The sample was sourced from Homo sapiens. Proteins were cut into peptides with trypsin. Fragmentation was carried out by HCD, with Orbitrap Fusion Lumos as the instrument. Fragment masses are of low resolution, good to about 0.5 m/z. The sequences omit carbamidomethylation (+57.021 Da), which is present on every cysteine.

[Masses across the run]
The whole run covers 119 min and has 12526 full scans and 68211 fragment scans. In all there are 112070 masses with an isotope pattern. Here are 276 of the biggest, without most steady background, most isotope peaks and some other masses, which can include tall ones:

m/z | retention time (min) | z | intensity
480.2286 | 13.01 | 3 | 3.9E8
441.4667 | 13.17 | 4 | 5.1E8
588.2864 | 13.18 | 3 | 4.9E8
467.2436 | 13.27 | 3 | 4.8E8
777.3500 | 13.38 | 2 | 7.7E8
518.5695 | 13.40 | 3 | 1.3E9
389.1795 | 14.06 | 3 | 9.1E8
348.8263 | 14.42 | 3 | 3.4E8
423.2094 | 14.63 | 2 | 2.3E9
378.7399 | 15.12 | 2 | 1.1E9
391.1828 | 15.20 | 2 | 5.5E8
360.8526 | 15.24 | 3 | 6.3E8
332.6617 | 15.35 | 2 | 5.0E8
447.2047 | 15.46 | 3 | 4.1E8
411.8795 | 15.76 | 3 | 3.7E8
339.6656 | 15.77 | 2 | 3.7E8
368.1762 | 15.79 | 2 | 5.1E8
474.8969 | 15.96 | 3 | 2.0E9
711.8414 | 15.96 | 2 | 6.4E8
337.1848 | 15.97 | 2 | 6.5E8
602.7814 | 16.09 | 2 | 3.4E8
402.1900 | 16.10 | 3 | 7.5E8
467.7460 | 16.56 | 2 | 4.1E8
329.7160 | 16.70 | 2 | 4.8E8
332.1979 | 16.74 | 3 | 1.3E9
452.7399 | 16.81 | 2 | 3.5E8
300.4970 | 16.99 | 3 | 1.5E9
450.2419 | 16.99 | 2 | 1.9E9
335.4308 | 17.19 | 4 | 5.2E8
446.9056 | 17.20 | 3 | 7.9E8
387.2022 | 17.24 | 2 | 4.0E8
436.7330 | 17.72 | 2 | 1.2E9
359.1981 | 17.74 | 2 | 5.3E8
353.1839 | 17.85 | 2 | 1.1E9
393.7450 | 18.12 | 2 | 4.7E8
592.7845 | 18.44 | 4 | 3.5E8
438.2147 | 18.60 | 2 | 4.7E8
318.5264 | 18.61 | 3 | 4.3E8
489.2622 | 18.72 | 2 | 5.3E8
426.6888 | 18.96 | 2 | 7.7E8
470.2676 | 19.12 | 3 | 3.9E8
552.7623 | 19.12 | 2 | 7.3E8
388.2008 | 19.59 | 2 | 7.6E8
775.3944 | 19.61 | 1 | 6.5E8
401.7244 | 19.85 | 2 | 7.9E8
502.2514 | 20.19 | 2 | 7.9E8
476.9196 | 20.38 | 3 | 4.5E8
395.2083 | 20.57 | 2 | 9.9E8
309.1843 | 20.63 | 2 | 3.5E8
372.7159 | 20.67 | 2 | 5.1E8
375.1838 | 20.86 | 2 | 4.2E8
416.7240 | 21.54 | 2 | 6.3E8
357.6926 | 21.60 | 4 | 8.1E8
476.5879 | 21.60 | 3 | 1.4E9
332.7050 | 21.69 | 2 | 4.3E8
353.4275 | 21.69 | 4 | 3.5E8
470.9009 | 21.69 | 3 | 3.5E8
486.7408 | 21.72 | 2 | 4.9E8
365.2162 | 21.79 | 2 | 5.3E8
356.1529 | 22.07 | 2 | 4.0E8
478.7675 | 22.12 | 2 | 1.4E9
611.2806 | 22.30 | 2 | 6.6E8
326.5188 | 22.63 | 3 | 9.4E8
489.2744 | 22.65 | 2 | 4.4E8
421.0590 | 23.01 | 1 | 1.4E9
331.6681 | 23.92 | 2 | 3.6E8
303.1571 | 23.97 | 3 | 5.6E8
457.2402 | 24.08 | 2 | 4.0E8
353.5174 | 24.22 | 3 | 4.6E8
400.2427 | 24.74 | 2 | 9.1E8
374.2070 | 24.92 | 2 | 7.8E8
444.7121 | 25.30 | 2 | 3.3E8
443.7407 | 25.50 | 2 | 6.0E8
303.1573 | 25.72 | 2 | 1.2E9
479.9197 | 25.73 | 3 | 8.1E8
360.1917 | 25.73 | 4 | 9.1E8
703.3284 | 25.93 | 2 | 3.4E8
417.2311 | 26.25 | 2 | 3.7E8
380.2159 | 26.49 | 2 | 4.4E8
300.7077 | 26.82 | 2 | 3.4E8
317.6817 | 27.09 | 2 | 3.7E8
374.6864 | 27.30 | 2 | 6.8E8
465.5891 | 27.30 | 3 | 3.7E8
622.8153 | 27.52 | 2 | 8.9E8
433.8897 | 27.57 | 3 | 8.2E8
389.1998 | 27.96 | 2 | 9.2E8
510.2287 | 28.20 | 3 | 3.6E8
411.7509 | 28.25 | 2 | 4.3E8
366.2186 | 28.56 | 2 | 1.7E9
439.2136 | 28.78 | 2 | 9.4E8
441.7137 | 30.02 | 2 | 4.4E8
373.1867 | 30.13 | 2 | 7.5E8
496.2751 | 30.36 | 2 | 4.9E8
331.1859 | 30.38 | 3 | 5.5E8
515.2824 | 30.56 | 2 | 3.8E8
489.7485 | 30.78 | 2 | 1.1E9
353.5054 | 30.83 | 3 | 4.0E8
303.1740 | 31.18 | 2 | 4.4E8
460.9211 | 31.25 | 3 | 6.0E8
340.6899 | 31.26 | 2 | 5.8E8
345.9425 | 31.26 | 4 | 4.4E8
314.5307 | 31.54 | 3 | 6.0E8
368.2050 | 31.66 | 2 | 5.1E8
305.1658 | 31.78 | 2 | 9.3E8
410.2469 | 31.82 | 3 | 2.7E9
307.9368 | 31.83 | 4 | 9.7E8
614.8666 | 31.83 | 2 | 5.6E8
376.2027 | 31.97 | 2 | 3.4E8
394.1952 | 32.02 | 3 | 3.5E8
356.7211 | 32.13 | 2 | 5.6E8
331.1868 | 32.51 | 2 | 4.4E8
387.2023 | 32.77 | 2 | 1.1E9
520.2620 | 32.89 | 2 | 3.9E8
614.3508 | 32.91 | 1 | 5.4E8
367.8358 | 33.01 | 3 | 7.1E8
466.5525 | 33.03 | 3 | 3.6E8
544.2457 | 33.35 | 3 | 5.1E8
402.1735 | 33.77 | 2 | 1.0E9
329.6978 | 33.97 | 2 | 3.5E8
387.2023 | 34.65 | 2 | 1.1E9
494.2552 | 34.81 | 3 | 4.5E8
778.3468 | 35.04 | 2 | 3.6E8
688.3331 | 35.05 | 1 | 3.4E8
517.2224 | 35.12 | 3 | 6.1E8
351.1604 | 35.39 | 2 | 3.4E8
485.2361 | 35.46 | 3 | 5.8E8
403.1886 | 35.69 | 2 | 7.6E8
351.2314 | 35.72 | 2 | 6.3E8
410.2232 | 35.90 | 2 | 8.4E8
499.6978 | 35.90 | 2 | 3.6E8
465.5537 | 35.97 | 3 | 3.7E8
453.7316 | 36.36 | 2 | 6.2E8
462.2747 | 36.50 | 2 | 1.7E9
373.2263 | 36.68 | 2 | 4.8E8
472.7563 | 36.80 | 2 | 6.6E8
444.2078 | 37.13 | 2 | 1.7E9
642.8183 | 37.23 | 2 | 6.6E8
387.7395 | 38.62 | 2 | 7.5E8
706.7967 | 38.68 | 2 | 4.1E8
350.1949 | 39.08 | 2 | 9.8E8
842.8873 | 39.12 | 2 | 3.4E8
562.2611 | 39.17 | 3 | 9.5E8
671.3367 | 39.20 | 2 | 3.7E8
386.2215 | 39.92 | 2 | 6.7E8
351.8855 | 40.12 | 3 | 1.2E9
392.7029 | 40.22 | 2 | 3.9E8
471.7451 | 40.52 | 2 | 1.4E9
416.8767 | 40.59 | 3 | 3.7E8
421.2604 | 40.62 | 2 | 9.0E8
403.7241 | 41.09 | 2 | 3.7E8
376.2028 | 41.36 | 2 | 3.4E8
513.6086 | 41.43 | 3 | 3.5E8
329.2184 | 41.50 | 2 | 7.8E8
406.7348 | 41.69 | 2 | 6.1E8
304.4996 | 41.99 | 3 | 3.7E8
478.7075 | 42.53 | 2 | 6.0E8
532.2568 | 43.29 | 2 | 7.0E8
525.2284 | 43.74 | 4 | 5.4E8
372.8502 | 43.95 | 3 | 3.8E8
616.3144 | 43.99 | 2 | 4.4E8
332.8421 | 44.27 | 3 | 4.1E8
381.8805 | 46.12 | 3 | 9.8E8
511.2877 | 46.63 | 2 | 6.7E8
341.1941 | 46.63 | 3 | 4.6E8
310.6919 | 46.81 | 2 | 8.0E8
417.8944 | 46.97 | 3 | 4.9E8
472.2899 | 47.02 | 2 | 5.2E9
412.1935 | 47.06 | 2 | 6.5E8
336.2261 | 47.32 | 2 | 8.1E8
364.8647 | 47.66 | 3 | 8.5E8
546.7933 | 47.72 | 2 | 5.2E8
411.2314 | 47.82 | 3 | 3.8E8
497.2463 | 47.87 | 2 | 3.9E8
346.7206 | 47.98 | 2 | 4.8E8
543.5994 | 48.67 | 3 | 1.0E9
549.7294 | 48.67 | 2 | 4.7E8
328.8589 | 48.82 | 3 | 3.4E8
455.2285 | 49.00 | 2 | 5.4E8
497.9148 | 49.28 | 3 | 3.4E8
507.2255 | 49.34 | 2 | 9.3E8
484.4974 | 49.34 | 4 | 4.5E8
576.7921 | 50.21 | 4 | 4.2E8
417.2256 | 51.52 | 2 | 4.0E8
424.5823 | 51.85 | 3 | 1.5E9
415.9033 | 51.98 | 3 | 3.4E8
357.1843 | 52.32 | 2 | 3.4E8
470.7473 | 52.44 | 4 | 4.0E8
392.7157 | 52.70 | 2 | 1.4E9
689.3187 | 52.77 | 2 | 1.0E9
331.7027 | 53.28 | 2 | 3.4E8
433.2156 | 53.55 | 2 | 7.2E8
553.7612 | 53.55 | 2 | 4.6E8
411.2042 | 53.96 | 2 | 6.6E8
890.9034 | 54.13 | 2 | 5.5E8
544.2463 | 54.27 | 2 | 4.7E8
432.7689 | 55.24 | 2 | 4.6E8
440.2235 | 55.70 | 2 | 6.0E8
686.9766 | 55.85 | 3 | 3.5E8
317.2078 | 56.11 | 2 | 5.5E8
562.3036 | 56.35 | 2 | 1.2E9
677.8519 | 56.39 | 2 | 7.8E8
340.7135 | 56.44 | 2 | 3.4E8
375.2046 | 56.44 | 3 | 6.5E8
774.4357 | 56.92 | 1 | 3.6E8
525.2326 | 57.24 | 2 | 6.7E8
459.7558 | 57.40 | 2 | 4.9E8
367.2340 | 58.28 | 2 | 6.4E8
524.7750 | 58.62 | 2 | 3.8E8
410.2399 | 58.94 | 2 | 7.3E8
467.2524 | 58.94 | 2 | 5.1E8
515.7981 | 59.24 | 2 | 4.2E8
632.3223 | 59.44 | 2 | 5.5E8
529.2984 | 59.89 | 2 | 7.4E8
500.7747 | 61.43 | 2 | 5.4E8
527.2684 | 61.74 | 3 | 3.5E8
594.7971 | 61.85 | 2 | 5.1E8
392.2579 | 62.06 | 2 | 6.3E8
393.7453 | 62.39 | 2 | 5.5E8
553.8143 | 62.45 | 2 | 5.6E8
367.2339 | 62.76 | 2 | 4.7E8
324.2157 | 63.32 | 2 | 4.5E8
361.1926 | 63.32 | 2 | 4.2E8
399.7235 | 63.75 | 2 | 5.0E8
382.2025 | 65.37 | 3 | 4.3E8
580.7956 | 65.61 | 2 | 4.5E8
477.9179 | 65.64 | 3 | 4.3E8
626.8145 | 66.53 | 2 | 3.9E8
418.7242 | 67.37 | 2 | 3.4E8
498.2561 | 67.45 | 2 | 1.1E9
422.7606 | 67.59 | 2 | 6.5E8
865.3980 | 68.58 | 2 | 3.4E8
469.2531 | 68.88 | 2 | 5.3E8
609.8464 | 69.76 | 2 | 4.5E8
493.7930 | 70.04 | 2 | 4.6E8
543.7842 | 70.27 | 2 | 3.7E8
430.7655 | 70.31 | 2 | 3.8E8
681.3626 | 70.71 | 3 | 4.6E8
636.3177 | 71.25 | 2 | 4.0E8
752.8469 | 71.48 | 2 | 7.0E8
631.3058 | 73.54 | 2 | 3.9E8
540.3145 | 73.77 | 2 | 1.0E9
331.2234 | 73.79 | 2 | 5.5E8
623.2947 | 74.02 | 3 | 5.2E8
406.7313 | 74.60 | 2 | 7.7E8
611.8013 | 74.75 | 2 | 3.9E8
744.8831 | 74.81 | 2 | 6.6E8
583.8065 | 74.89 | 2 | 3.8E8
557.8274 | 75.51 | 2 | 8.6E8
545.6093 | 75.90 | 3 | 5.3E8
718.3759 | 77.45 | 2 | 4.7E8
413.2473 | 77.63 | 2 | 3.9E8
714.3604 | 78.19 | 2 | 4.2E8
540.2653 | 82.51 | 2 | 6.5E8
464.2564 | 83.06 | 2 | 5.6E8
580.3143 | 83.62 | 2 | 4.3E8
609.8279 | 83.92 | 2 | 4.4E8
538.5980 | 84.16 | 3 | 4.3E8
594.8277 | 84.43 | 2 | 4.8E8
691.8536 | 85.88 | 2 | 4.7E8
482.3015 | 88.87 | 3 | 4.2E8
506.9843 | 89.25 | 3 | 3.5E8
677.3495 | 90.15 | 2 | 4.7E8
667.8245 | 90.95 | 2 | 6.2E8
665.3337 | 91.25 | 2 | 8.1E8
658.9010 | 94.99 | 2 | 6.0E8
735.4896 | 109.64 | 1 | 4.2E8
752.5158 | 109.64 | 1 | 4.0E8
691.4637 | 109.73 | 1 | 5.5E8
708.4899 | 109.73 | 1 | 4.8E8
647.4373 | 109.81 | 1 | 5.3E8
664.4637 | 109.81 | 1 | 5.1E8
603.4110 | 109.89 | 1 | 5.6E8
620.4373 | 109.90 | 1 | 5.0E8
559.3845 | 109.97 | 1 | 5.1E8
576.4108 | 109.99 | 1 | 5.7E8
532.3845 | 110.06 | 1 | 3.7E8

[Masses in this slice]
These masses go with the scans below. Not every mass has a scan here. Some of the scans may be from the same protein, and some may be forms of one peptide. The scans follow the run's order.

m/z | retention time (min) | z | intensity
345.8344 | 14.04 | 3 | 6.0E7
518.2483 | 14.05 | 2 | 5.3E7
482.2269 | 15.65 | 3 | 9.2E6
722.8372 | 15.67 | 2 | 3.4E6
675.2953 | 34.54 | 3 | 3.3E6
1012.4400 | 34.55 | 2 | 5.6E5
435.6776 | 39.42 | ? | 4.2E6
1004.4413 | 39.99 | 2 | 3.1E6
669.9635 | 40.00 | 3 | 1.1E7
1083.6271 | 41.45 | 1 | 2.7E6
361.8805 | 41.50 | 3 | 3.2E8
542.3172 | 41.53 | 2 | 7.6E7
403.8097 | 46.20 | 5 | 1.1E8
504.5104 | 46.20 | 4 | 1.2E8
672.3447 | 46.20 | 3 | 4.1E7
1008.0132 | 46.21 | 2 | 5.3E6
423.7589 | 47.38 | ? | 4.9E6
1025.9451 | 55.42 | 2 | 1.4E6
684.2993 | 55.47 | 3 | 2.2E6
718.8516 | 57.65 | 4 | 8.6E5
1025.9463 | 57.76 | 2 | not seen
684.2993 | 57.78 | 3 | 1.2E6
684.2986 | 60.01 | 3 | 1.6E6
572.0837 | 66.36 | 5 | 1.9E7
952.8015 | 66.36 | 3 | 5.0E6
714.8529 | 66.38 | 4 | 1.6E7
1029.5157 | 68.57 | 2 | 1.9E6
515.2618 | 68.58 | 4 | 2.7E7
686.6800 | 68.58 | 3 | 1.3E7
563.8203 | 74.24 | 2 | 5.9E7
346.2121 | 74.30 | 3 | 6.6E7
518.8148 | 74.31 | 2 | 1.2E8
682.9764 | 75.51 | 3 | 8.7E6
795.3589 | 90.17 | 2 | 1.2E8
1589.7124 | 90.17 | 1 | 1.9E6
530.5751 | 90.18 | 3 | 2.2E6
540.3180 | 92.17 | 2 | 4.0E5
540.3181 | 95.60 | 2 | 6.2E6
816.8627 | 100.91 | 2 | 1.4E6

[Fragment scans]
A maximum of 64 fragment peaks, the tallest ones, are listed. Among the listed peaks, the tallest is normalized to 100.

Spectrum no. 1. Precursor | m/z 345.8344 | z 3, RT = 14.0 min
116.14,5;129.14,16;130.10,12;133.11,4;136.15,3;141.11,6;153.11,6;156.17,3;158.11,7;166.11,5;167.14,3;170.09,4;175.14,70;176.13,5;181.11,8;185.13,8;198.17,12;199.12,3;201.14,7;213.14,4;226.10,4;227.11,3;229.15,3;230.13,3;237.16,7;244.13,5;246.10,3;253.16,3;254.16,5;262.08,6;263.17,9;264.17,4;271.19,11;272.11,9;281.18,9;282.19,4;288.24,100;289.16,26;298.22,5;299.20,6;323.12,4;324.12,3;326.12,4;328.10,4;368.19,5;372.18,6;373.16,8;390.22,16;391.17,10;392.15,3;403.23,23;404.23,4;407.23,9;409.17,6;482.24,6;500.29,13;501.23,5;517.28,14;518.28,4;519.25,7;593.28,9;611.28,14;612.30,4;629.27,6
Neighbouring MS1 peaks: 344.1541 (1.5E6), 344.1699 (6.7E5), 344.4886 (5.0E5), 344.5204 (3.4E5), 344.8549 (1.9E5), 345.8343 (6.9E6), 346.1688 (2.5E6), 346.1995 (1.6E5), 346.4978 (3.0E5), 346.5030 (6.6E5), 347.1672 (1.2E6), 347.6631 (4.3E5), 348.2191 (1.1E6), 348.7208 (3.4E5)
Shortlist:
- KCTENDIR: almost certain
Fragment ions:
mz,ion
175.14,y1
288.24,y2
403.23,y3
517.28,y4
390.22,b3
519.25,b4
500.29,y4-17
372.18,b3-18
373.16,b3-17
271.19,b2-18 or y2-17
404.23,y3 isotope
518.28,y4 isotope

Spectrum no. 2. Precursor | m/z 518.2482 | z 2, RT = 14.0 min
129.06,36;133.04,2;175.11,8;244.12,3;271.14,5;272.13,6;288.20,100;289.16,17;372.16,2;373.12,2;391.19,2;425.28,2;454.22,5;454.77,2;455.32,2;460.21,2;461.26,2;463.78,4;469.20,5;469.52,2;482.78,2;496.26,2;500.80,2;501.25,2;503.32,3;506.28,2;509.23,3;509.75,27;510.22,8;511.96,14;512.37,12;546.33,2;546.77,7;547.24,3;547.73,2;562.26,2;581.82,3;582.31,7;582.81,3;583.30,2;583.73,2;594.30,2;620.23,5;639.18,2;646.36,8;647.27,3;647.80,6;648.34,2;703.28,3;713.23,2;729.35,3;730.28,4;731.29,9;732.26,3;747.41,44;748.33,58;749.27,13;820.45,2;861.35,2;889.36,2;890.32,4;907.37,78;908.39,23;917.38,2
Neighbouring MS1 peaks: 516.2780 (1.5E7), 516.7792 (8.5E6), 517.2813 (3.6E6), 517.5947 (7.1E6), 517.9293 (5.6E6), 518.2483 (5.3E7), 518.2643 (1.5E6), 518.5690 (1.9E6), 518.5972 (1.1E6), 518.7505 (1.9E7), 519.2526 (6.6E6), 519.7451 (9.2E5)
Shortlist:
- KCTENDIR: almost certain
Fragment ions:
mz,ion
175.11,y1
288.20,y2
646.36,y5
747.41,y6
907.37,y7
454.22,y7(2+)
289.16,b2
748.33,b6
729.35,y6-18
890.32,y7-17
272.13,b2-17
372.16,b3-18
373.12,b3-17
501.25,b4-18
731.29,b6-17
509.23,p-18(2+)
647.27,y5 isotope
732.26,b6-17 isotope
749.27,b6 isotope
908.39,y7 isotope

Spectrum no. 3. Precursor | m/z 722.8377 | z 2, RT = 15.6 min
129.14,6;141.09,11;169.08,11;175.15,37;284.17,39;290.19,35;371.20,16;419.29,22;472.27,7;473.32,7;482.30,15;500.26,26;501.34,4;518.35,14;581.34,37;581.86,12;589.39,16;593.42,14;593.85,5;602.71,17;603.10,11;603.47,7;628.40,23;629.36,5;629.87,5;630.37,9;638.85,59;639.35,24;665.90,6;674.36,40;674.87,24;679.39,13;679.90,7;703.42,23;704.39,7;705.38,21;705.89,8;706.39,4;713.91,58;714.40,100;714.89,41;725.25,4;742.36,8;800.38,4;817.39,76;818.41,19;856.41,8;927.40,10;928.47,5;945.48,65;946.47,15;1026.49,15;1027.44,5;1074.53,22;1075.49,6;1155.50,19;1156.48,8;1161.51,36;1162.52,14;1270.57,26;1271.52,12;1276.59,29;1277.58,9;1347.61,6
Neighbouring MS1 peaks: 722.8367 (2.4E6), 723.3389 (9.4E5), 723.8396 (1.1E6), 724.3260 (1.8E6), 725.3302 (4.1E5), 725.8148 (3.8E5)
Shortlist:
- PADSEKNNAVEDR: almost certain
Fragment ions:
mz,ion
175.15,y1
290.19,y2
419.29,y3
518.35,y4
589.39,y5
703.42,y6
817.39,y7
945.48,y8
473.32,y8(2+)
1074.53,y9
1161.51,y10
581.34,y10(2+)
1276.59,y11
638.85,y11(2+)
1347.61,y12
674.36,y12(2+)
169.08,b2
284.17,b3
371.20,b4
500.26,b5
628.40,b6
742.36,b7
856.41,b8
927.40,b9
1026.49,b10
1155.50,b11
1270.57,b12
800.38,y7-17
629.87,y11-18(2+)
482.30,b5-18
725.25,b7-17
141.09,a2
472.27,a5
713.91,p-18(2+)
629.36,b6 isotope
704.39,y6 isotope
818.41,y7 isotope
946.47,y8 isotope
1027.44,b10 isotope
1075.49,y9 isotope
1156.48,b11 isotope
1162.52,y10 isotope
1271.52,b12 isotope
1277.58,y11 isotope

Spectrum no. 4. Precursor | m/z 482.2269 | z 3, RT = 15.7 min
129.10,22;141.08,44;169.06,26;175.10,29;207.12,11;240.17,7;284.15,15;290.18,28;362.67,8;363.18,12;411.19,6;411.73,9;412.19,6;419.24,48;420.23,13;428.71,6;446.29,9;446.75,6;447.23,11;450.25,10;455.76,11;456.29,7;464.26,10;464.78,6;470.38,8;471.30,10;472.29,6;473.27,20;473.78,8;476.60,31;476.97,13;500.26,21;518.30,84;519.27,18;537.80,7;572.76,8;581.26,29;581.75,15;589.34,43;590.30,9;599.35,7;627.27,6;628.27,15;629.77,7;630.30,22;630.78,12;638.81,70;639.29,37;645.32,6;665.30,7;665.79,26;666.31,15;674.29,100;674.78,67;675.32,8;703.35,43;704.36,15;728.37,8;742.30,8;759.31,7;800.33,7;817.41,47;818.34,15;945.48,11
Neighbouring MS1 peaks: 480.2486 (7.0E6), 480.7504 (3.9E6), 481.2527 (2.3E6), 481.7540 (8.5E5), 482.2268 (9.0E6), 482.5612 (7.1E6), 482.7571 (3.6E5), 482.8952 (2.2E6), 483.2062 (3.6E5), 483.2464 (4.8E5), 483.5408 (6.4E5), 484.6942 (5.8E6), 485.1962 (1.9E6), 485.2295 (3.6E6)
Same neutral mass as scan 3, in a different charge state and at about the same time. Recurring here: scan 3's y5, y6, y7, y8, y8(2+), y10(2+), y11(2+) and y12(2+).
Shortlist:
- PADSEKNNAVEDR: almost certain
Fragment ions:
mz,ion
175.10,y1
290.18,y2
419.24,y3
518.30,y4
589.34,y5
703.35,y6
817.41,y7
945.48,y8
473.27,y8(2+)
537.80,y9(2+)
581.26,y10(2+)
638.81,y11(2+)
674.29,y12(2+)
450.25,y12(3+)
169.06,b2
284.15,b3
500.26,b5
628.27,b6
742.30,b7
428.71,b8(2+)
629.77,y11-18(2+)
665.30,y12-18(2+)
362.67,b7-18(2+)
141.08,a2
464.26,b9(2+) or y8-18(2+)
476.60,p-18(3+)
420.23,y3 isotope
519.27,y4 isotope
590.30,y5 isotope
704.36,y6 isotope
818.34,y7 isotope

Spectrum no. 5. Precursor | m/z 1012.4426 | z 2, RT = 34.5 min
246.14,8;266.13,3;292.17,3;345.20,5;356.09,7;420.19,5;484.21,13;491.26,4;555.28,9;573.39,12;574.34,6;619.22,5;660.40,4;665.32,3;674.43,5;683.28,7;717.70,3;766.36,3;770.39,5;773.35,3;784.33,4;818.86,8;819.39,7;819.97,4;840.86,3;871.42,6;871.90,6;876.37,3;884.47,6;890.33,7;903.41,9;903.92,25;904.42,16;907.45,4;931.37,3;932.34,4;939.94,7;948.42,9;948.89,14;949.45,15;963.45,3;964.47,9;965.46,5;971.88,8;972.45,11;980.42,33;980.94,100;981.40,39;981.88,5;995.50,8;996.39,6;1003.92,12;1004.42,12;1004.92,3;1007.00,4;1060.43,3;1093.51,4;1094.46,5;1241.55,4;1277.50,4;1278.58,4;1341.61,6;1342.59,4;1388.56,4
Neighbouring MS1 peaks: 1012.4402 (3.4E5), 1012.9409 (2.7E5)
Shortlist:
- AM(+15.99)HQAQTM(+15.99)EGCSSPMVVK: almost certain
Fragment ions:
mz,ion
246.14,y2
345.20,y3
573.39,y5
660.40,y6
907.45,y8
964.47,y9
1093.51,y10
1341.61,y12
356.09,b3
484.21,b4
555.28,b5
683.28,b6
784.33,b7
931.37,b8
1060.43,b9
1277.50,b11
665.32,b6-18
766.36,b7-18
903.41,a8 or y16(2+)
1004.42,p-17(2+)
574.34,y5 isotope
965.46,y9 isotope
1278.58,b11 isotope
1342.59,y12 isotope

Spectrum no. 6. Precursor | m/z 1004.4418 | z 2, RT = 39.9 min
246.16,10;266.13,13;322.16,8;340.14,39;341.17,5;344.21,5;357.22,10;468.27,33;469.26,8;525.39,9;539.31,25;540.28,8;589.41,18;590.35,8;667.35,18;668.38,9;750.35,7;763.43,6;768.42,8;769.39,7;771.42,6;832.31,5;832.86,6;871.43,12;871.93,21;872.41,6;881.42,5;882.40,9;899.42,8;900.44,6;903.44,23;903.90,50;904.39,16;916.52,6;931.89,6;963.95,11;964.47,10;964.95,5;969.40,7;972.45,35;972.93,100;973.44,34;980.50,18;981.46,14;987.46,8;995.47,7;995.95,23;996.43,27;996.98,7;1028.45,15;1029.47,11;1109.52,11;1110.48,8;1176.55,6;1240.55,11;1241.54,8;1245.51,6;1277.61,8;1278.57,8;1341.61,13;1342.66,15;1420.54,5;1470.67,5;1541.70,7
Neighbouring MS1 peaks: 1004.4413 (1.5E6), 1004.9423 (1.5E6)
Relative to scan 5, the neutral mass is about 16.00 Da lighter. Shared peaks include scan 5's y2 and y12. Moved by the same mass: that scan's b3 to 340.14, b4 to 468.27, b5 to 539.31, b6 to 667.35, b7 to 768.42.
Shortlist:
- AMHQAQTMEGCSSPM(+15.99)VVK: almost certain
Fragment ions:
mz,ion
246.16,y2
589.41,y5
763.43,y7
980.50,y9
1109.52,y10
1240.55,y11
1341.61,y12
903.90,y16(2+)
340.14,b3
468.27,b4
539.31,b5
667.35,b6
768.42,b7
899.42,b8
1028.45,b9
1245.51,b11
832.31,b15(2+)
322.16,b3-18
750.35,b7-18
881.42,b8-18
882.40,b8-17
871.43,a8
995.47,p-18(2+)
469.26,b4 isotope
540.28,b5 isotope
590.35,y5 isotope
668.38,b6 isotope
981.46,y9 isotope
1029.47,b9 isotope
1110.48,y10 isotope
1241.54,y11 isotope

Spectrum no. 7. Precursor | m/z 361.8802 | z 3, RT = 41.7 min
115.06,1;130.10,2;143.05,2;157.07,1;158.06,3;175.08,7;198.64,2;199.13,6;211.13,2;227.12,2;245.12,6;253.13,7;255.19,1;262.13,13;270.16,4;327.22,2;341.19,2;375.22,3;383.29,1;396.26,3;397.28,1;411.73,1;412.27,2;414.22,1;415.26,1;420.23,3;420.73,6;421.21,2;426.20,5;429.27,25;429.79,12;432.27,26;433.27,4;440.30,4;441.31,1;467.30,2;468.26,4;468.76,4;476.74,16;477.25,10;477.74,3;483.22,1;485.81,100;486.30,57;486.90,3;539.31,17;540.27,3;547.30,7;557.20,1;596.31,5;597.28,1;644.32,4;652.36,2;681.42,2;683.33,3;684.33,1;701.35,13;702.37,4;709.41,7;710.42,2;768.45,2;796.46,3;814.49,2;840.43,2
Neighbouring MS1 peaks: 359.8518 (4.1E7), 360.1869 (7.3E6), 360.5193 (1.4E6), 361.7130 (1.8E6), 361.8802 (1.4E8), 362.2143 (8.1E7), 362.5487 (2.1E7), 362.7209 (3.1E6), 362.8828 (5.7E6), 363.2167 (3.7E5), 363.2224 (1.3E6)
Shortlist:
- ILRGPDGLSR: almost certain
Fragment ions:
mz,ion
175.08,y1
262.13,y2
375.22,y3
432.27,y4
547.30,y5
644.32,y6
701.35,y7
429.27,y8(2+)
485.81,y9(2+)
440.30,b4
652.36,b6
709.41,b7
158.06,y1-17
245.12,y2-17
683.33,y7-18
420.23,y8-18(2+)
476.74,y9-18(2+)
199.13,a2
433.27,y4 isotope
441.31,b4 isotope
684.33,y7-18 isotope
702.37,y7 isotope
710.42,b7 isotope

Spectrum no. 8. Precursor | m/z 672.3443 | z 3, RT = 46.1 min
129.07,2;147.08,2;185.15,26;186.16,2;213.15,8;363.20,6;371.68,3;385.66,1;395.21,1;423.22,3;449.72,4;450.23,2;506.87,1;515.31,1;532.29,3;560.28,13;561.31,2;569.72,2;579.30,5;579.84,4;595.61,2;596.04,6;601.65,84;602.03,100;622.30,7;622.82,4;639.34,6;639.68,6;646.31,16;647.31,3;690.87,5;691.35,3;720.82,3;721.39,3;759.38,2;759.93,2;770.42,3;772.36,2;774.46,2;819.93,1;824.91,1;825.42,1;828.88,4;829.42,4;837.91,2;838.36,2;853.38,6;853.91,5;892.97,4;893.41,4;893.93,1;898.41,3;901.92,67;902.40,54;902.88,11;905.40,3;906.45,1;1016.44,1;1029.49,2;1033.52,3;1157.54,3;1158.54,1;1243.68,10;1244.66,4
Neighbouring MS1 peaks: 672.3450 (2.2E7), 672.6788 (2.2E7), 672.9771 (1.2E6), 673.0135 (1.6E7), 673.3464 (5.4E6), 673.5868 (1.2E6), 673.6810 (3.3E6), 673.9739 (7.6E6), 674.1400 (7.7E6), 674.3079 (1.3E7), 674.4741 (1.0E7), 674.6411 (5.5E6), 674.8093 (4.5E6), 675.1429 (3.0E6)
Shortlist:
- VLPGMHHPIQMKPADSEK: almost certain
Fragment ions:
mz,ion
147.08,y1
363.20,y3
646.31,y6
774.46,y7
905.40,y8
1033.52,y9
1243.68,y11
622.30,y11(2+)
690.87,y12(2+)
759.38,y13(2+)
853.38,y15(2+)
901.92,y16(2+)
602.03,y16(3+)
213.15,b2
129.07,y1-18
532.29,y5-17
892.97,y16-18(2+)
185.15,a2
647.31,y6 isotope
906.45,y8 isotope
1244.66,y11 isotope

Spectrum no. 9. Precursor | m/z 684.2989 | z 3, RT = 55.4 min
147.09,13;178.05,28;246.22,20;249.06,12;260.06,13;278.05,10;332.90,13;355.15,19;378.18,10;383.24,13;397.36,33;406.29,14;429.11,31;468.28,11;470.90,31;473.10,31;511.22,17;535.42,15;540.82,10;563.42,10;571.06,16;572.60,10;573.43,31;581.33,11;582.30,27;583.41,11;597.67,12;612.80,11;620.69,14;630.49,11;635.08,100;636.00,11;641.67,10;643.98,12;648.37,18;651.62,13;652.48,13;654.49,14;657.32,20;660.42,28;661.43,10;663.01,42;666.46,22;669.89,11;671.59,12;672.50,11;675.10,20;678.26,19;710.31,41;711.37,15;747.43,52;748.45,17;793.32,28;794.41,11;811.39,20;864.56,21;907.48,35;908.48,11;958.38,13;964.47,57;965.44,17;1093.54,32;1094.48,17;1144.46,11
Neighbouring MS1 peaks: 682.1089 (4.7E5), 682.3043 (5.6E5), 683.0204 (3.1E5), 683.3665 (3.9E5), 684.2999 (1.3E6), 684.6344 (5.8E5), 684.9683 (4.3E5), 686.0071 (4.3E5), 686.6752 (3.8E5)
Against scan 5, the neutral mass is about 27.00 Da heavier. Recurring here: scan 5's y2, y5, y6, y8, y9 and y10. Shifted by that mass: that scan's b3 to 383.24, b4 to 511.22, b5 to 582.30, b6 to 710.31, b7 to 811.39.
Shortlist:
- (+43.01)-AMHQAQTM(+15.99)EGCSSPMVVK: more likely than not
Fragment ions:
mz,ion
147.09,y1
246.22,y2
573.43,y5
660.42,y6
747.43,y7
907.48,y8
964.47,y9
1093.54,y10
620.69,y11(2+)
671.59,y12(2+)
383.24,b3
511.22,b4
582.30,b5
710.31,b6
811.39,b7
406.29,b7(2+)
958.38,b8
1144.46,b10
535.42,b9-18(2+)
643.98,b11-18(2+)
355.15,a3
583.41,b5 isotope
661.43,y6 isotope
711.37,b6 isotope
748.45,y7 isotope
908.48,y8 isotope
965.44,y9 isotope
1094.48,y10 isotope

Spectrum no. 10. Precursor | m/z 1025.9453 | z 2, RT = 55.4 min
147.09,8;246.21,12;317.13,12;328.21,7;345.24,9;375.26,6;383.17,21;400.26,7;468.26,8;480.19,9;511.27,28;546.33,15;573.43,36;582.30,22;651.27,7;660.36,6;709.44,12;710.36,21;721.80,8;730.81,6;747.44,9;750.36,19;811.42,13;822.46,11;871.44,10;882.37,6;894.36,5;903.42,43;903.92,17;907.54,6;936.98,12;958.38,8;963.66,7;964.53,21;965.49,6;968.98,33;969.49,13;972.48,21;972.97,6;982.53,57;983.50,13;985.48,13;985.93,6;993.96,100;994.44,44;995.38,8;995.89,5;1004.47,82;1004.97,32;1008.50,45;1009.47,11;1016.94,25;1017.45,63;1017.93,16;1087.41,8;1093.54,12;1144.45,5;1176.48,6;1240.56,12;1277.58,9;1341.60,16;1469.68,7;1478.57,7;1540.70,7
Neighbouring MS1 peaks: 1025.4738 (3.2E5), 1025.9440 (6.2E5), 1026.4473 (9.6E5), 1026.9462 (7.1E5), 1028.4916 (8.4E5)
Against scan 5, this peptide measures about 27.01 Da heavier. Shared peaks include scan 5's y3, y5, y6, y8, y9, y10 and y12. Shifted by that mass: scan 5's b3 to 383.17, b4 to 511.27, b5 to 582.30, b6 to 710.36, b7 to 811.42.
Shortlist:
- (+43.01)-AMHQAQTM(+15.99)EGCSSPMVVK: more likely than not
Fragment ions:
mz,ion
147.09,y1
345.24,y3
573.43,y5
660.36,y6
747.44,y7
907.54,y8
964.53,y9
1093.54,y10
1240.56,y11
1341.60,y12
1469.68,y13
1540.70,y14
968.98,y17(2+)
383.17,b3
511.27,b4
582.30,b5
710.36,b6
811.42,b7
958.38,b8
1087.41,b9
1144.45,b10
1478.57,b13
328.21,y3-17
246.21,y2 or b2
903.42,y16(2+) or b16(2+)
1016.94,p-18(2+)
965.49,y9 isotope

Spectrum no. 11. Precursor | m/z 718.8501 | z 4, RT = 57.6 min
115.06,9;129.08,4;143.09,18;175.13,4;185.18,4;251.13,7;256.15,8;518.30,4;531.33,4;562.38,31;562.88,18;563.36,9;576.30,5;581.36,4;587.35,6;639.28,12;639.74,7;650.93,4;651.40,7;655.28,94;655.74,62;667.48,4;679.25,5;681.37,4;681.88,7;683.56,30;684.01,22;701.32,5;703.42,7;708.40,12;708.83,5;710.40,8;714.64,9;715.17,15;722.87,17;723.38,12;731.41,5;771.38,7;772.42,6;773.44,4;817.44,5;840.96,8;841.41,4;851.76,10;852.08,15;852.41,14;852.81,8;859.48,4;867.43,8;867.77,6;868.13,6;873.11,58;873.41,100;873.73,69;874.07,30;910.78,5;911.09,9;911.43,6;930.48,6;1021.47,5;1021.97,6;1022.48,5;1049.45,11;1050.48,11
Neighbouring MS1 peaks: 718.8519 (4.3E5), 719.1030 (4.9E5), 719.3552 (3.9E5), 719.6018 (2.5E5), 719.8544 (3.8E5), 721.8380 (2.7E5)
Relative to scan 3, the neutral mass is about 1427.71 Da heavier. Recurring here: that scan's y1, y4, y6, y7, y10(2+) and y11(2+).
Shortlist:
- (+43.01)-VLPGM(+15.99)HHPIQMKPADSEKNNAVEDR: about even
- (+43.01)-VLP(+15.99)GMHHPIQMKPADSEKNNAVEDR: less likely
Fragment ions (first sequence):
mz,ion
175.13,y1
518.30,y4
703.42,y6
817.44,y7
581.36,y10(2+)
639.28,y11(2+)
722.87,y13(2+)
852.41,y15(2+)
1021.47,y18(2+)
840.96,y22(3+)
873.41,y23(3+)
911.09,y24(3+)
143.09,b1
256.15,b2
650.93,b11(2+)
715.17,b12(2+)
115.06,a1

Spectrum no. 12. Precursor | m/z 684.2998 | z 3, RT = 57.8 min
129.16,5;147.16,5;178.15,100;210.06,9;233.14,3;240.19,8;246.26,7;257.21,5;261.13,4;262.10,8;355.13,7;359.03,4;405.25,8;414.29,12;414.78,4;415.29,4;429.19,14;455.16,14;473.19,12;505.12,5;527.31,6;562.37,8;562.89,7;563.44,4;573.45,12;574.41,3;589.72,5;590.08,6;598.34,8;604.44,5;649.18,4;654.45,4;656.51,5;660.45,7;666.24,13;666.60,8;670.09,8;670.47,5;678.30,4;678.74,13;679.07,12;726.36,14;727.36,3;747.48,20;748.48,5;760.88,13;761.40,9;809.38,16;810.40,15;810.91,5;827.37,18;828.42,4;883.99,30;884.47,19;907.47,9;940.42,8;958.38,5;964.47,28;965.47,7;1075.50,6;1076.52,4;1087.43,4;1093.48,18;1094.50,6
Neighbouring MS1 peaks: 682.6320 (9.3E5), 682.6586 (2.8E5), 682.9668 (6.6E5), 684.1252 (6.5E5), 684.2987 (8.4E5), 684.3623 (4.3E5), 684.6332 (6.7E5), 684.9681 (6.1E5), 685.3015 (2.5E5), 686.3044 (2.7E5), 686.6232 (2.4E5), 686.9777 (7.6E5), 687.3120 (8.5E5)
Against scan 5, this peptide measures about 27.01 Da heavier. Recurring here: that scan's y2, y5, y6, y8, y9 and y10. Shifted by that mass: scan 5's b8 to 958.38, b9 to 1087.43.
Shortlist:
- (+43.01)-AM(+15.99)HQAQTMEGCSSPMVVK: highly likely
Fragment ions:
mz,ion
147.16,y1
246.26,y2
573.45,y5
660.45,y6
747.48,y7
907.47,y8
964.47,y9
1093.48,y10
262.10,b2
527.31,b4
598.34,b5
726.36,b6
827.37,b7
414.29,b7(2+)
958.38,b8
1087.43,b9
129.16,y1-18
1075.50,y10-18
809.38,b7-18
940.42,b8-18
574.41,y5 isotope
748.48,y7 isotope
828.42,b7 isotope
965.47,y9 isotope
1094.50,y10 isotope

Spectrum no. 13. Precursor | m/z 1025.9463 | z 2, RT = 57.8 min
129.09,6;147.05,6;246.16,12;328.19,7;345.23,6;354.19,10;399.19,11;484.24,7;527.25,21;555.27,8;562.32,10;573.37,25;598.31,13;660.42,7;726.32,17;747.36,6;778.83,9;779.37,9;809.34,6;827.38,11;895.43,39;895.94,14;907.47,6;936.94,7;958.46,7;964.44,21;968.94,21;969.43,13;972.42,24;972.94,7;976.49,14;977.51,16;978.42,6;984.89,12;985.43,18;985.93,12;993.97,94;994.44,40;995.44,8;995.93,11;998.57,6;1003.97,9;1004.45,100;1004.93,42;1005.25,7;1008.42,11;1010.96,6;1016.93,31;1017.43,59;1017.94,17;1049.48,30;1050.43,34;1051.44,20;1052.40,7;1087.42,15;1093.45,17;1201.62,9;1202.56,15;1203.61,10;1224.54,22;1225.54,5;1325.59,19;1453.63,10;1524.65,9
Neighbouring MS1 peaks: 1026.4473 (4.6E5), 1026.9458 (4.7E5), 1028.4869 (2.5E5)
The same neutral mass as scan 12, in a different charge state and at about the same time. Recurring here: scan 12's y1, y2, y5, y6, y7, y8, y9 and y10.
Shortlist:
- (+43.01)-AM(+15.99)HQAQTMEGCSSPMVVK: more likely than not
Fragment ions:
mz,ion
147.05,y1
246.16,y2
345.23,y3
573.37,y5
660.42,y6
747.36,y7
907.47,y8
964.44,y9
1093.45,y10
1224.54,y11
1325.59,y12
1453.63,y13
1524.65,y14
895.43,y16(2+)
968.94,y17(2+)
399.19,b3
527.25,b4
598.31,b5
726.32,b6
827.38,b7
958.46,b8
1087.42,b9
129.09,y1-18
328.19,y3-17
555.27,y5-18
809.34,b7-18
1017.43,p-18(2+)
1225.54,y11 isotope

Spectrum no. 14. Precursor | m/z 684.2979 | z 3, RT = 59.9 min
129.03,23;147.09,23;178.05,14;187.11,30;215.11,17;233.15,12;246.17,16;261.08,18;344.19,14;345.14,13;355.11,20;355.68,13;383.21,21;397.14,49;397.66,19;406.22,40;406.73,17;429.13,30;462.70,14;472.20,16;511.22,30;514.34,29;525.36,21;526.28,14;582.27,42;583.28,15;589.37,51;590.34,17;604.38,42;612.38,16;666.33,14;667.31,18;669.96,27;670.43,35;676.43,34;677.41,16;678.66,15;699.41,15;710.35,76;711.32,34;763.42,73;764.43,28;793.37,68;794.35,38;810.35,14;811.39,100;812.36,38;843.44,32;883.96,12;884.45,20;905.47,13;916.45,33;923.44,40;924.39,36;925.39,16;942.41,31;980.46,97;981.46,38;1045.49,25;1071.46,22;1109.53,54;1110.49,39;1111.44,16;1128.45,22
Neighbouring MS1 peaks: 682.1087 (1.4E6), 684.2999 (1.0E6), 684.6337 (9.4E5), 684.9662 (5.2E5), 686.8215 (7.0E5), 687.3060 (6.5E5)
Shortlist:
- (+43.01)-AMHQAQTMEGCSSPM(+15.99)VVK: about even
Fragment ions:
mz,ion
147.09,y1
246.17,y2
589.37,y5
676.43,y6
763.42,y7
923.44,y8
980.46,y9
1109.53,y10
383.21,b3
511.22,b4
582.27,b5
710.35,b6
355.68,b6(2+)
811.39,b7
406.22,b7(2+)
942.41,b8
1071.46,b9
1128.45,b10
905.47,y8-18
793.37,b7-18
355.11,a3
678.66,p-18(3+)
583.28,b5 isotope
590.34,y5 isotope
677.41,y6 isotope
711.32,b6 isotope
764.43,y7 isotope
794.35,b7-18 isotope
812.36,b7 isotope
981.46,y9 isotope
1110.49,y10 isotope

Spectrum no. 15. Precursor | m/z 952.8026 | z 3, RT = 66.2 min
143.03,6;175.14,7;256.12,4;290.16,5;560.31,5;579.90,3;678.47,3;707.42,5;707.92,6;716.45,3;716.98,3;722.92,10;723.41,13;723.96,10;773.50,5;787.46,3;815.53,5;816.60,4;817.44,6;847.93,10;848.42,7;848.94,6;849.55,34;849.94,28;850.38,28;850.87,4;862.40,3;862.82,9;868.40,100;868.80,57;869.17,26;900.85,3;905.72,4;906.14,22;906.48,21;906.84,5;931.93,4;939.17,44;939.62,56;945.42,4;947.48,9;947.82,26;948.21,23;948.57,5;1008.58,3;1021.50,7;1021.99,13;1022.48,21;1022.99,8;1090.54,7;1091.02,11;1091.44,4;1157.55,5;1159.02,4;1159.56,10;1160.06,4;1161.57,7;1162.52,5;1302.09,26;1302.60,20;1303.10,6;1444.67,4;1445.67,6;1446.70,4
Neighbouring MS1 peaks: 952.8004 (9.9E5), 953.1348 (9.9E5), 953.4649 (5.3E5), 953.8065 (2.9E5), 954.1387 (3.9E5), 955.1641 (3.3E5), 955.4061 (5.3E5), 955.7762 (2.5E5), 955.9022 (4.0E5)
Shortlist:
- (+43.01)-VLPGMHHPIQMKPADSEKNNAVEDR: about even
Fragment ions:
mz,ion
175.14,y1
290.16,y2
817.44,y7
945.42,y8
1161.57,y10
1444.67,y13
722.92,y13(2+)
1021.99,y18(2+)
143.03,b1
256.12,b2
678.47,b6
815.53,b7
848.42,b15(2+)
947.82,b17-18(2+) or b17-17(2+)
1162.52,y10 isotope

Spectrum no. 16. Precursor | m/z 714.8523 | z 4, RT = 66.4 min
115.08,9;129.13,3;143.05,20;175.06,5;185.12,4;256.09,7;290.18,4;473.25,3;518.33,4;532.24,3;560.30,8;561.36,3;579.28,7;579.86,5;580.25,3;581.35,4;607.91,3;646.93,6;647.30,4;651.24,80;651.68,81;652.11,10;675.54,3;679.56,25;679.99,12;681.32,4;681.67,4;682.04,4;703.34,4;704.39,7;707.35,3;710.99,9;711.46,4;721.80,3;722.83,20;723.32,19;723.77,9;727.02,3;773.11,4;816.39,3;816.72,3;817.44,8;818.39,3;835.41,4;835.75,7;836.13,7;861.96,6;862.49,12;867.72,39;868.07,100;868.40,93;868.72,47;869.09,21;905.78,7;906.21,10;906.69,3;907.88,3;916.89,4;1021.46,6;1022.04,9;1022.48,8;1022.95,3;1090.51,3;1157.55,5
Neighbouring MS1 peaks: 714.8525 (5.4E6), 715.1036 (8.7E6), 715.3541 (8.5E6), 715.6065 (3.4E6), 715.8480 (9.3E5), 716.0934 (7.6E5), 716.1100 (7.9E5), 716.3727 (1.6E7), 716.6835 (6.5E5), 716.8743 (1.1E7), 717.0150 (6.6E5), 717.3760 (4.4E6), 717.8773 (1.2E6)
Compared with scan 3, this peptide measures about 1411.72 Da heavier. Recurring here: that scan's y1, y2, y4, y6, y7, y8(2+) and y10(2+).
Shortlist:
- (+43.01)-VLPGMHHPIQMKPADSEKNNAVEDR: highly likely
Fragment ions:
mz,ion
175.06,y1
290.18,y2
518.33,y4
703.34,y6
817.44,y7
473.25,y8(2+)
581.35,y10(2+)
722.83,y13(2+)
1021.46,y18(2+)
868.07,y23(3+)
143.05,b1
256.09,b2
115.08,a1
818.39,y7 isotope

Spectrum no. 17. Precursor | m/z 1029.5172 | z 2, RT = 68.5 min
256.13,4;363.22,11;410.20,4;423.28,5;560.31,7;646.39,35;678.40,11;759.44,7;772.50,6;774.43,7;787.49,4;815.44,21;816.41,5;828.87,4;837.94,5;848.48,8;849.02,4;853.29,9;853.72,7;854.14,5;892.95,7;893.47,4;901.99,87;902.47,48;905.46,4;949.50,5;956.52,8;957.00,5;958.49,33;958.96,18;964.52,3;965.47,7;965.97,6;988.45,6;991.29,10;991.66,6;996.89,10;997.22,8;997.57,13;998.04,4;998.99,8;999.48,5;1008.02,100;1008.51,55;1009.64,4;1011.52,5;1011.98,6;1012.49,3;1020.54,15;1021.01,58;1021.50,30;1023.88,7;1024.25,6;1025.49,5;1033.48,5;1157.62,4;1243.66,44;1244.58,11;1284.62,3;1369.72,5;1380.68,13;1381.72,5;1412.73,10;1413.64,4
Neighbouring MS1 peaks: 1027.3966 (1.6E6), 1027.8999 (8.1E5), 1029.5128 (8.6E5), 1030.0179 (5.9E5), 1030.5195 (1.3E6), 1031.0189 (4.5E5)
Against scan 8, the neutral mass is about 43.01 Da heavier. Recurring here: scan 8's y6, y7, y8, y9, y11, y13(2+), y15(2+) and y16(2+). Shifted by that mass: that scan's b2 to 256.13.
Shortlist:
- (+43.01)-VLPGMHHPIQMKPADSEK: highly likely
Fragment ions:
mz,ion
363.22,y3
646.39,y6
774.43,y7
905.46,y8
1033.48,y9
1243.66,y11
1380.68,y12
759.44,y13(2+)
853.29,y15(2+)
901.99,y16(2+)
958.49,y17(2+)
256.13,b2
410.20,b4
678.40,b6
815.44,b7
1284.62,b11
1412.73,b12
956.52,b17(2+)
787.49,a7
997.57,a9
1020.54,p-18(2+)
1021.50,p-17(2+)
816.41,b7 isotope
1244.58,y11 isotope
1381.72,y12 isotope
1413.64,b12 isotope

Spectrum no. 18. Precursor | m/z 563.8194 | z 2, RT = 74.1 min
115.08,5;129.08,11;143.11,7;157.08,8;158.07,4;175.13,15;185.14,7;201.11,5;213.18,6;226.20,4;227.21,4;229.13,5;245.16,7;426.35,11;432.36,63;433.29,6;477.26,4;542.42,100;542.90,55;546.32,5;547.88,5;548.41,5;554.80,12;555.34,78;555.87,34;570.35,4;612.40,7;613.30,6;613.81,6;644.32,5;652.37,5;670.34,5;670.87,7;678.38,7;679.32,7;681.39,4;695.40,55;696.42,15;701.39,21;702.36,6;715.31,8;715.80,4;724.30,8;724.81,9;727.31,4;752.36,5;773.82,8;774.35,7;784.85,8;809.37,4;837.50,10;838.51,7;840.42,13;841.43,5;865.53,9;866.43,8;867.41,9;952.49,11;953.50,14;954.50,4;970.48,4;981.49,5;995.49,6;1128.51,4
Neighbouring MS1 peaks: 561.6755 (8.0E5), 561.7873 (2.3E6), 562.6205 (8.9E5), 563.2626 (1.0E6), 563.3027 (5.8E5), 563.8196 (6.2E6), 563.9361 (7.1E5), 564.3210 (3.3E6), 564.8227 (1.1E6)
Against scan 7, this peptide measures about 43.01 Da heavier. Shared peaks include scan 7's y1, y4, y6 and y7. Shifted by that mass: scan 7's b6 to 695.40, b7 to 752.36.
Shortlist:
- (+43.01)-ILRGPDGLSR: more likely than not
Fragment ions:
mz,ion
175.13,y1
432.36,y4
644.32,y6
701.39,y7
970.48,y9
426.35,b3
695.40,b6
752.36,b7
865.53,b8
952.49,b9
245.16,y2-17
840.42,y8-17
953.50,y9-17
678.38,b6-17
129.08,a1
837.50,a8
554.80,p-18(2+)
433.29,y4 isotope
696.42,b6 isotope
702.36,y7 isotope
841.43,y8-17 isotope
954.50,y9-17 isotope

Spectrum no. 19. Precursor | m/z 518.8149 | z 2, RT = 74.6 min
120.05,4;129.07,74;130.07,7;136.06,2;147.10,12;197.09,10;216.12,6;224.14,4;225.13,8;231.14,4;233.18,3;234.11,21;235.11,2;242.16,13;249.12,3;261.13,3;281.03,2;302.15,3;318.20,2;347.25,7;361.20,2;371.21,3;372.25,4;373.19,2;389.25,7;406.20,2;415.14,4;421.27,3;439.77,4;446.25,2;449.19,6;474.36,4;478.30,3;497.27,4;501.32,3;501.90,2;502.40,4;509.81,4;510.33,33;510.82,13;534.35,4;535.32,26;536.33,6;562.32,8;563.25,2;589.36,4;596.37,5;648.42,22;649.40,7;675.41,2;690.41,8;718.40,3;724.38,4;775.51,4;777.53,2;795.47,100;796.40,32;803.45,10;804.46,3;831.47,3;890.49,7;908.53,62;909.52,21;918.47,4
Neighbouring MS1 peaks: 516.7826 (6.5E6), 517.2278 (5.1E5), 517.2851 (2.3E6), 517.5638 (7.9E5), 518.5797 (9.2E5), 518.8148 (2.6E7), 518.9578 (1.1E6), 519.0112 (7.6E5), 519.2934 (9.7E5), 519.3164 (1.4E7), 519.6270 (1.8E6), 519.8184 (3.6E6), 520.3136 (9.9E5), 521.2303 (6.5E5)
Shortlist:
- KLFIGMISK: almost certain
Fragment ions:
mz,ion
147.10,y1
234.11,y2
347.25,y3
478.30,y4
535.32,y5
648.42,y6
795.47,y7
908.53,y8
242.16,b2
389.25,b3
502.40,b4
690.41,b6
803.45,b7
129.07,y1-18
216.12,y2-18
777.53,y7-18
224.14,b2-18
225.13,b2-17
371.21,b3-18
372.25,b3-17
361.20,a3
474.36,a4
775.51,a7
509.81,p-18(2+)
120.05,Imm-F
536.33,y5 isotope
649.40,y6 isotope
796.40,y7 isotope
804.46,b7 isotope
909.52,y8 isotope

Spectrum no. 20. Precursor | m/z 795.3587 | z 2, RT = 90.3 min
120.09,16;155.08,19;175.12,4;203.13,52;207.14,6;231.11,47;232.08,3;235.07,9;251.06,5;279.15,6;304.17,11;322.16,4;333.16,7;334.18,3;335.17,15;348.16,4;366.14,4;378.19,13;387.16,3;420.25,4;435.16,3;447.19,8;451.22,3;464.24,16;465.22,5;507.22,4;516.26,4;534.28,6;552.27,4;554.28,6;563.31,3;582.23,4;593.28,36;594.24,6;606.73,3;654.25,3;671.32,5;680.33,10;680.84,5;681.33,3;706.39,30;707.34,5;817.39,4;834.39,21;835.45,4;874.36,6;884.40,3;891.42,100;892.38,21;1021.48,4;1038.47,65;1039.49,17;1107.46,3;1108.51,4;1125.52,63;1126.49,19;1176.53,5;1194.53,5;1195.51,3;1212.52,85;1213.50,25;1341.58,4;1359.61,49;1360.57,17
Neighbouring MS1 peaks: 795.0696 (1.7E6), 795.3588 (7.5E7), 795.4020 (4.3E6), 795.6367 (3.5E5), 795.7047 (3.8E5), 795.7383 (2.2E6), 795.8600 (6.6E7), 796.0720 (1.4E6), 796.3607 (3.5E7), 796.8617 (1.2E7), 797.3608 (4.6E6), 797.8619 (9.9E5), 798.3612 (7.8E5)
Shortlist:
- VMFSSFGQIEECR: almost certain
Fragment ions:
mz,ion
175.12,y1
335.17,y2
464.24,y3
593.28,y4
706.39,y5
834.39,y6
891.42,y7
1038.47,y8
1125.52,y9
563.31,y9(2+)
1212.52,y10
606.73,y10(2+)
1359.61,y11
680.33,y11(2+)
231.11,b2
378.19,b3
465.22,b4
552.27,b5
884.40,b8
817.39,y6-17
874.36,y7-17
1021.48,y8-17
1107.46,y9-18
1194.53,y10-18
1341.58,y11-18
534.28,b5-18
203.13,a2
120.09,Imm-F
594.24,y4 isotope
707.34,y5 isotope
835.45,y6 isotope
892.38,y7 isotope
1039.49,y8 isotope
1213.50,y10 isotope
1360.57,y11 isotope

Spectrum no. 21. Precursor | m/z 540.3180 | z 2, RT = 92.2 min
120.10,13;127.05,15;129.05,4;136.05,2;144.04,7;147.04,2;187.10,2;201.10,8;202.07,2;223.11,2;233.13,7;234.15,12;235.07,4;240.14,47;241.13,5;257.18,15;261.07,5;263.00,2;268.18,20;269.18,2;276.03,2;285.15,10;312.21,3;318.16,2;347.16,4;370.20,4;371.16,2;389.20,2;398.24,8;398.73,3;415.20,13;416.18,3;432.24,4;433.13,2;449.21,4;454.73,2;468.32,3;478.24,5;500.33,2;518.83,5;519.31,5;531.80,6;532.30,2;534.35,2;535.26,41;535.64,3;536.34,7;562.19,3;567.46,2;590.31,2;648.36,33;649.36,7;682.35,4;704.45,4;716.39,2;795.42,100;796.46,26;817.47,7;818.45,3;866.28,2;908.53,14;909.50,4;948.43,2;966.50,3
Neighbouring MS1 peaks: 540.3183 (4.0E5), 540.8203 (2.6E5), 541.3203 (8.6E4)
Relative to scan 19, the neutral mass is about 43.01 Da heavier. The peaks in common include that scan's y1, y2, y3, y4, y5, y6, y7 and y8. Moved by the same mass: that scan's b2 to 285.15, b3 to 432.24.
Shortlist:
- K(+43.01)LFIGMISK: highly likely
Fragment ions:
mz,ion
147.04,y1
234.15,y2
347.16,y3
478.24,y4
535.26,y5
648.36,y6
795.42,y7
398.24,y7(2+)
908.53,y8
285.15,b2
432.24,b3
129.05,y1-18
268.18,b2-17
415.20,b3-17
716.39,b6-17
144.04,a1
257.18,a2
120.10,Imm-F
416.18,b3-17 isotope
649.36,y6 isotope
796.46,y7 isotope
909.50,y8 isotope

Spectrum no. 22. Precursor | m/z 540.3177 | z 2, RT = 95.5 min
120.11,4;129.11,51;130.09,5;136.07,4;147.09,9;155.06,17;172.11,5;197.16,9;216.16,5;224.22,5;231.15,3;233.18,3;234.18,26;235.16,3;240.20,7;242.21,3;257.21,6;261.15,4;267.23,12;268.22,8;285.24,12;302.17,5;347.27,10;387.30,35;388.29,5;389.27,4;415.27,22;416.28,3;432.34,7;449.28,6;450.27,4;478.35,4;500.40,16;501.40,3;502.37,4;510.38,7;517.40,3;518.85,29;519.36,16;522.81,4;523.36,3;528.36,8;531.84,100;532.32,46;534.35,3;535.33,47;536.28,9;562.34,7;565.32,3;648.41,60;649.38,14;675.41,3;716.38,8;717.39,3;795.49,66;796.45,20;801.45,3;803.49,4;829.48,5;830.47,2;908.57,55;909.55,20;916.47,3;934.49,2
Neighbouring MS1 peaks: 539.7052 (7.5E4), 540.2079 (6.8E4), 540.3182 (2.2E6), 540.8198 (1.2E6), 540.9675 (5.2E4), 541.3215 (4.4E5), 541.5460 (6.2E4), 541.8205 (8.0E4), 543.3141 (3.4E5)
The same precursor as scan 21, but 3 min later. A modification may sit on another residue here, which would move the fragments between the two sites. The peaks in common include that scan's y1, y2, y3, y4, y5, y6, y7 and y8.
Shortlist:
- (+43.01)-KLFIGMISK: more likely than not
- K(+43.01)LFIGMISK: less likely
Fragment ions (first sequence):
mz,ion
147.09,y1
234.18,y2
347.27,y3
478.35,y4
535.33,y5
648.41,y6
795.49,y7
908.57,y8
172.11,b1
285.24,b2
432.34,b3
129.11,y1-18
216.16,y2-18
267.23,b2-18
415.27,b3-17
528.36,b4-17
716.38,b6-17
829.48,b7-17
916.47,b8-17
257.21,a2
120.11,Imm-F
416.28,b3-17 isotope
536.28,y5 isotope
649.38,y6 isotope
717.39,b6-17 isotope
796.45,y7 isotope
830.47,b7-17 isotope
909.55,y8 isotope

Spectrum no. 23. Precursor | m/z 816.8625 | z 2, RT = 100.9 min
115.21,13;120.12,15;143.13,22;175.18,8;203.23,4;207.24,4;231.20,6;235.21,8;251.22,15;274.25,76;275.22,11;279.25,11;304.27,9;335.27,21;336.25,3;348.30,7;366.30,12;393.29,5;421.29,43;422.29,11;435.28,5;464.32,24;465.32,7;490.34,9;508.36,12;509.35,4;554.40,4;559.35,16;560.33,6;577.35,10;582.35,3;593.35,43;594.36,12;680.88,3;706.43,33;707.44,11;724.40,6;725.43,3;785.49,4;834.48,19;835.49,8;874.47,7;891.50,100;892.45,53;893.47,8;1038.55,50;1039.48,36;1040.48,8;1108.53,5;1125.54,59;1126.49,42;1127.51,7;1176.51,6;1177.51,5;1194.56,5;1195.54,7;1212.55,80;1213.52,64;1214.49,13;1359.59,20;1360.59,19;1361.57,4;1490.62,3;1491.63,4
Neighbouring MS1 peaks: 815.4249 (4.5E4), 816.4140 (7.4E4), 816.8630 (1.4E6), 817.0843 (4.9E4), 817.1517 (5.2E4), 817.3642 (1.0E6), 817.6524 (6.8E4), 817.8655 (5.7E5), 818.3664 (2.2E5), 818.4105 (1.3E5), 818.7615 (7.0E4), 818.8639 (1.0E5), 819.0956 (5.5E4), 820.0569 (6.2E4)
Relative to scan 20, this peptide measures about 43.01 Da heavier. Shared peaks include that scan's y4, y5, y6, y7, y8, y9, y10 and y11. Moved by the same mass: that scan's b2 to 274.25, b3 to 421.29, b4 to 508.36.
Shortlist:
- (+43.01)-VMFSSFGQIEECR: highly likely
Fragment ions:
mz,ion
175.18,y1
335.27,y2
464.32,y3
593.35,y4
706.43,y5
834.48,y6
891.50,y7
1038.55,y8
1125.54,y9
1212.55,y10
1359.59,y11
1490.62,y12
143.13,b1
274.25,b2
421.29,b3
508.36,b4
874.47,y7-17
1108.53,y9-17
554.40,y9-18(2+)
1194.56,y10-18
1195.54,y10-17
490.34,b4-18
577.35,b5-18
724.40,b6-18
115.21,a1
393.29,a3
120.12,Imm-F
422.29,b3 isotope
465.32,y3 isotope
509.35,b4 isotope
594.36,y4 isotope
707.44,y5 isotope
835.49,y6 isotope
892.45,y7 isotope
1039.48,y8 isotope
1126.49,y9 isotope
1213.52,y10 isotope
1360.59,y11 isotope

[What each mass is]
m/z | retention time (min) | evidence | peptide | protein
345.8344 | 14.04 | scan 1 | KCTENDIR | CELF1
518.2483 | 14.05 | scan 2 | KCTENDIR | CELF1
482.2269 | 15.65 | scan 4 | PADSEKNNAVEDR | CELF1
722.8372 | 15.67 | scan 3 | PADSEKNNAVEDR | CELF1
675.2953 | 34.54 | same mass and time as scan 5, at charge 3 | AM(+15.99)HQAQTM(+15.99)EGCSSPMVVK | CELF1
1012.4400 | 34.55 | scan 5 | AM(+15.99)HQAQTM(+15.99)EGCSSPMVVK | CELF1
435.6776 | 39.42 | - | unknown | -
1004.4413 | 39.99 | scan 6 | AMHQAQTMEGCSSPM(+15.99)VVK | CELF1
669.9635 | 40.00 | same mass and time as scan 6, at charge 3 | AMHQAQTMEGCSSPM(+15.99)VVK | CELF1
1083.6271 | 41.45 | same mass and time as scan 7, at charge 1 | ILRGPDGLSR | CELF1 (or a close relative)
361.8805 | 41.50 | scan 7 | ILRGPDGLSR | CELF1 (or a close relative)
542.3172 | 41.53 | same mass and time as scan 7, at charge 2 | ILRGPDGLSR | CELF1 (or a close relative)
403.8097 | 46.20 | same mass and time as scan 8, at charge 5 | VLPGMHHPIQMKPADSEK | CELF1
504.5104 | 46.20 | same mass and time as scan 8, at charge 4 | VLPGMHHPIQMKPADSEK | CELF1
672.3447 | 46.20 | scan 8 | VLPGMHHPIQMKPADSEK | CELF1
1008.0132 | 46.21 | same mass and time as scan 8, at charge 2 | VLPGMHHPIQMKPADSEK | CELF1
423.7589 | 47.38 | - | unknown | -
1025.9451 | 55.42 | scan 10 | (+43.01)-AMHQAQTM(+15.99)EGCSSPMVVK (uncertain) | CELF1, if the peptide is right
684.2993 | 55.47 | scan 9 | (+43.01)-AMHQAQTM(+15.99)EGCSSPMVVK (uncertain) | CELF1, if the peptide is right
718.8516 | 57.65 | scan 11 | (+43.01)-VLPGM(+15.99)HHPIQMKPADSEKNNAVEDR (uncertain) | CELF1, if the peptide is right
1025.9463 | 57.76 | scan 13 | (+43.01)-AM(+15.99)HQAQTMEGCSSPMVVK (uncertain) | CELF1, if the peptide is right
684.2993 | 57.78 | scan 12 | (+43.01)-AM(+15.99)HQAQTMEGCSSPMVVK | CELF1
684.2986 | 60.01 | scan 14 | (+43.01)-AMHQAQTMEGCSSPM(+15.99)VVK (only a guess) | CELF1, if the peptide is right
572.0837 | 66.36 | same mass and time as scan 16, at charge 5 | (+43.01)-VLPGMHHPIQMKPADSEKNNAVEDR | CELF1
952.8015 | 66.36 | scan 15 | (+43.01)-VLPGMHHPIQMKPADSEKNNAVEDR (only a guess) | CELF1, if the peptide is right
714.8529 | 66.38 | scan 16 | (+43.01)-VLPGMHHPIQMKPADSEKNNAVEDR | CELF1
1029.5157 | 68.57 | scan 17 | (+43.01)-VLPGMHHPIQMKPADSEK | CELF1
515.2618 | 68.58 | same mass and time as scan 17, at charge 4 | (+43.01)-VLPGMHHPIQMKPADSEK | CELF1
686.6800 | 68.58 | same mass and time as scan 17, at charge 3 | (+43.01)-VLPGMHHPIQMKPADSEK | CELF1
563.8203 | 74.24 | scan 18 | (+43.01)-ILRGPDGLSR (uncertain) | CELF1 (or a close relative), if the peptide is right
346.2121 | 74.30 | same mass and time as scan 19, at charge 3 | KLFIGMISK | CELF1
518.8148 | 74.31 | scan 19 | KLFIGMISK | CELF1
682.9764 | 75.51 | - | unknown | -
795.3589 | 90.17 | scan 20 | VMFSSFGQIEECR | CELF1
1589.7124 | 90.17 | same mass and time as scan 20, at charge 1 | VMFSSFGQIEECR | CELF1
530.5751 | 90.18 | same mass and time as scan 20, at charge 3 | VMFSSFGQIEECR | CELF1
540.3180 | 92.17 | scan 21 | K(+43.01)LFIGMISK | CELF1
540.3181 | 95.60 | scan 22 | (+43.01)-KLFIGMISK (site uncertain) | CELF1
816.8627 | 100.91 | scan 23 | (+43.01)-VMFSSFGQIEECR | CELF1

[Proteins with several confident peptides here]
- Scans 1, 2, 3, 4, 5, 6, 7, 8, 12, 16, 17, 19, 20, 21, 22 and 23: 8 peptides of CUGBP Elav-like family member 1 (CELF1, Q92879). These scans cover residues 84-148 and 167-184 of its 486 residues. 1 of the peptides could also come from a close relative. Scans 9, 10, 11, 13, 14, 15 and 18 may belong here too.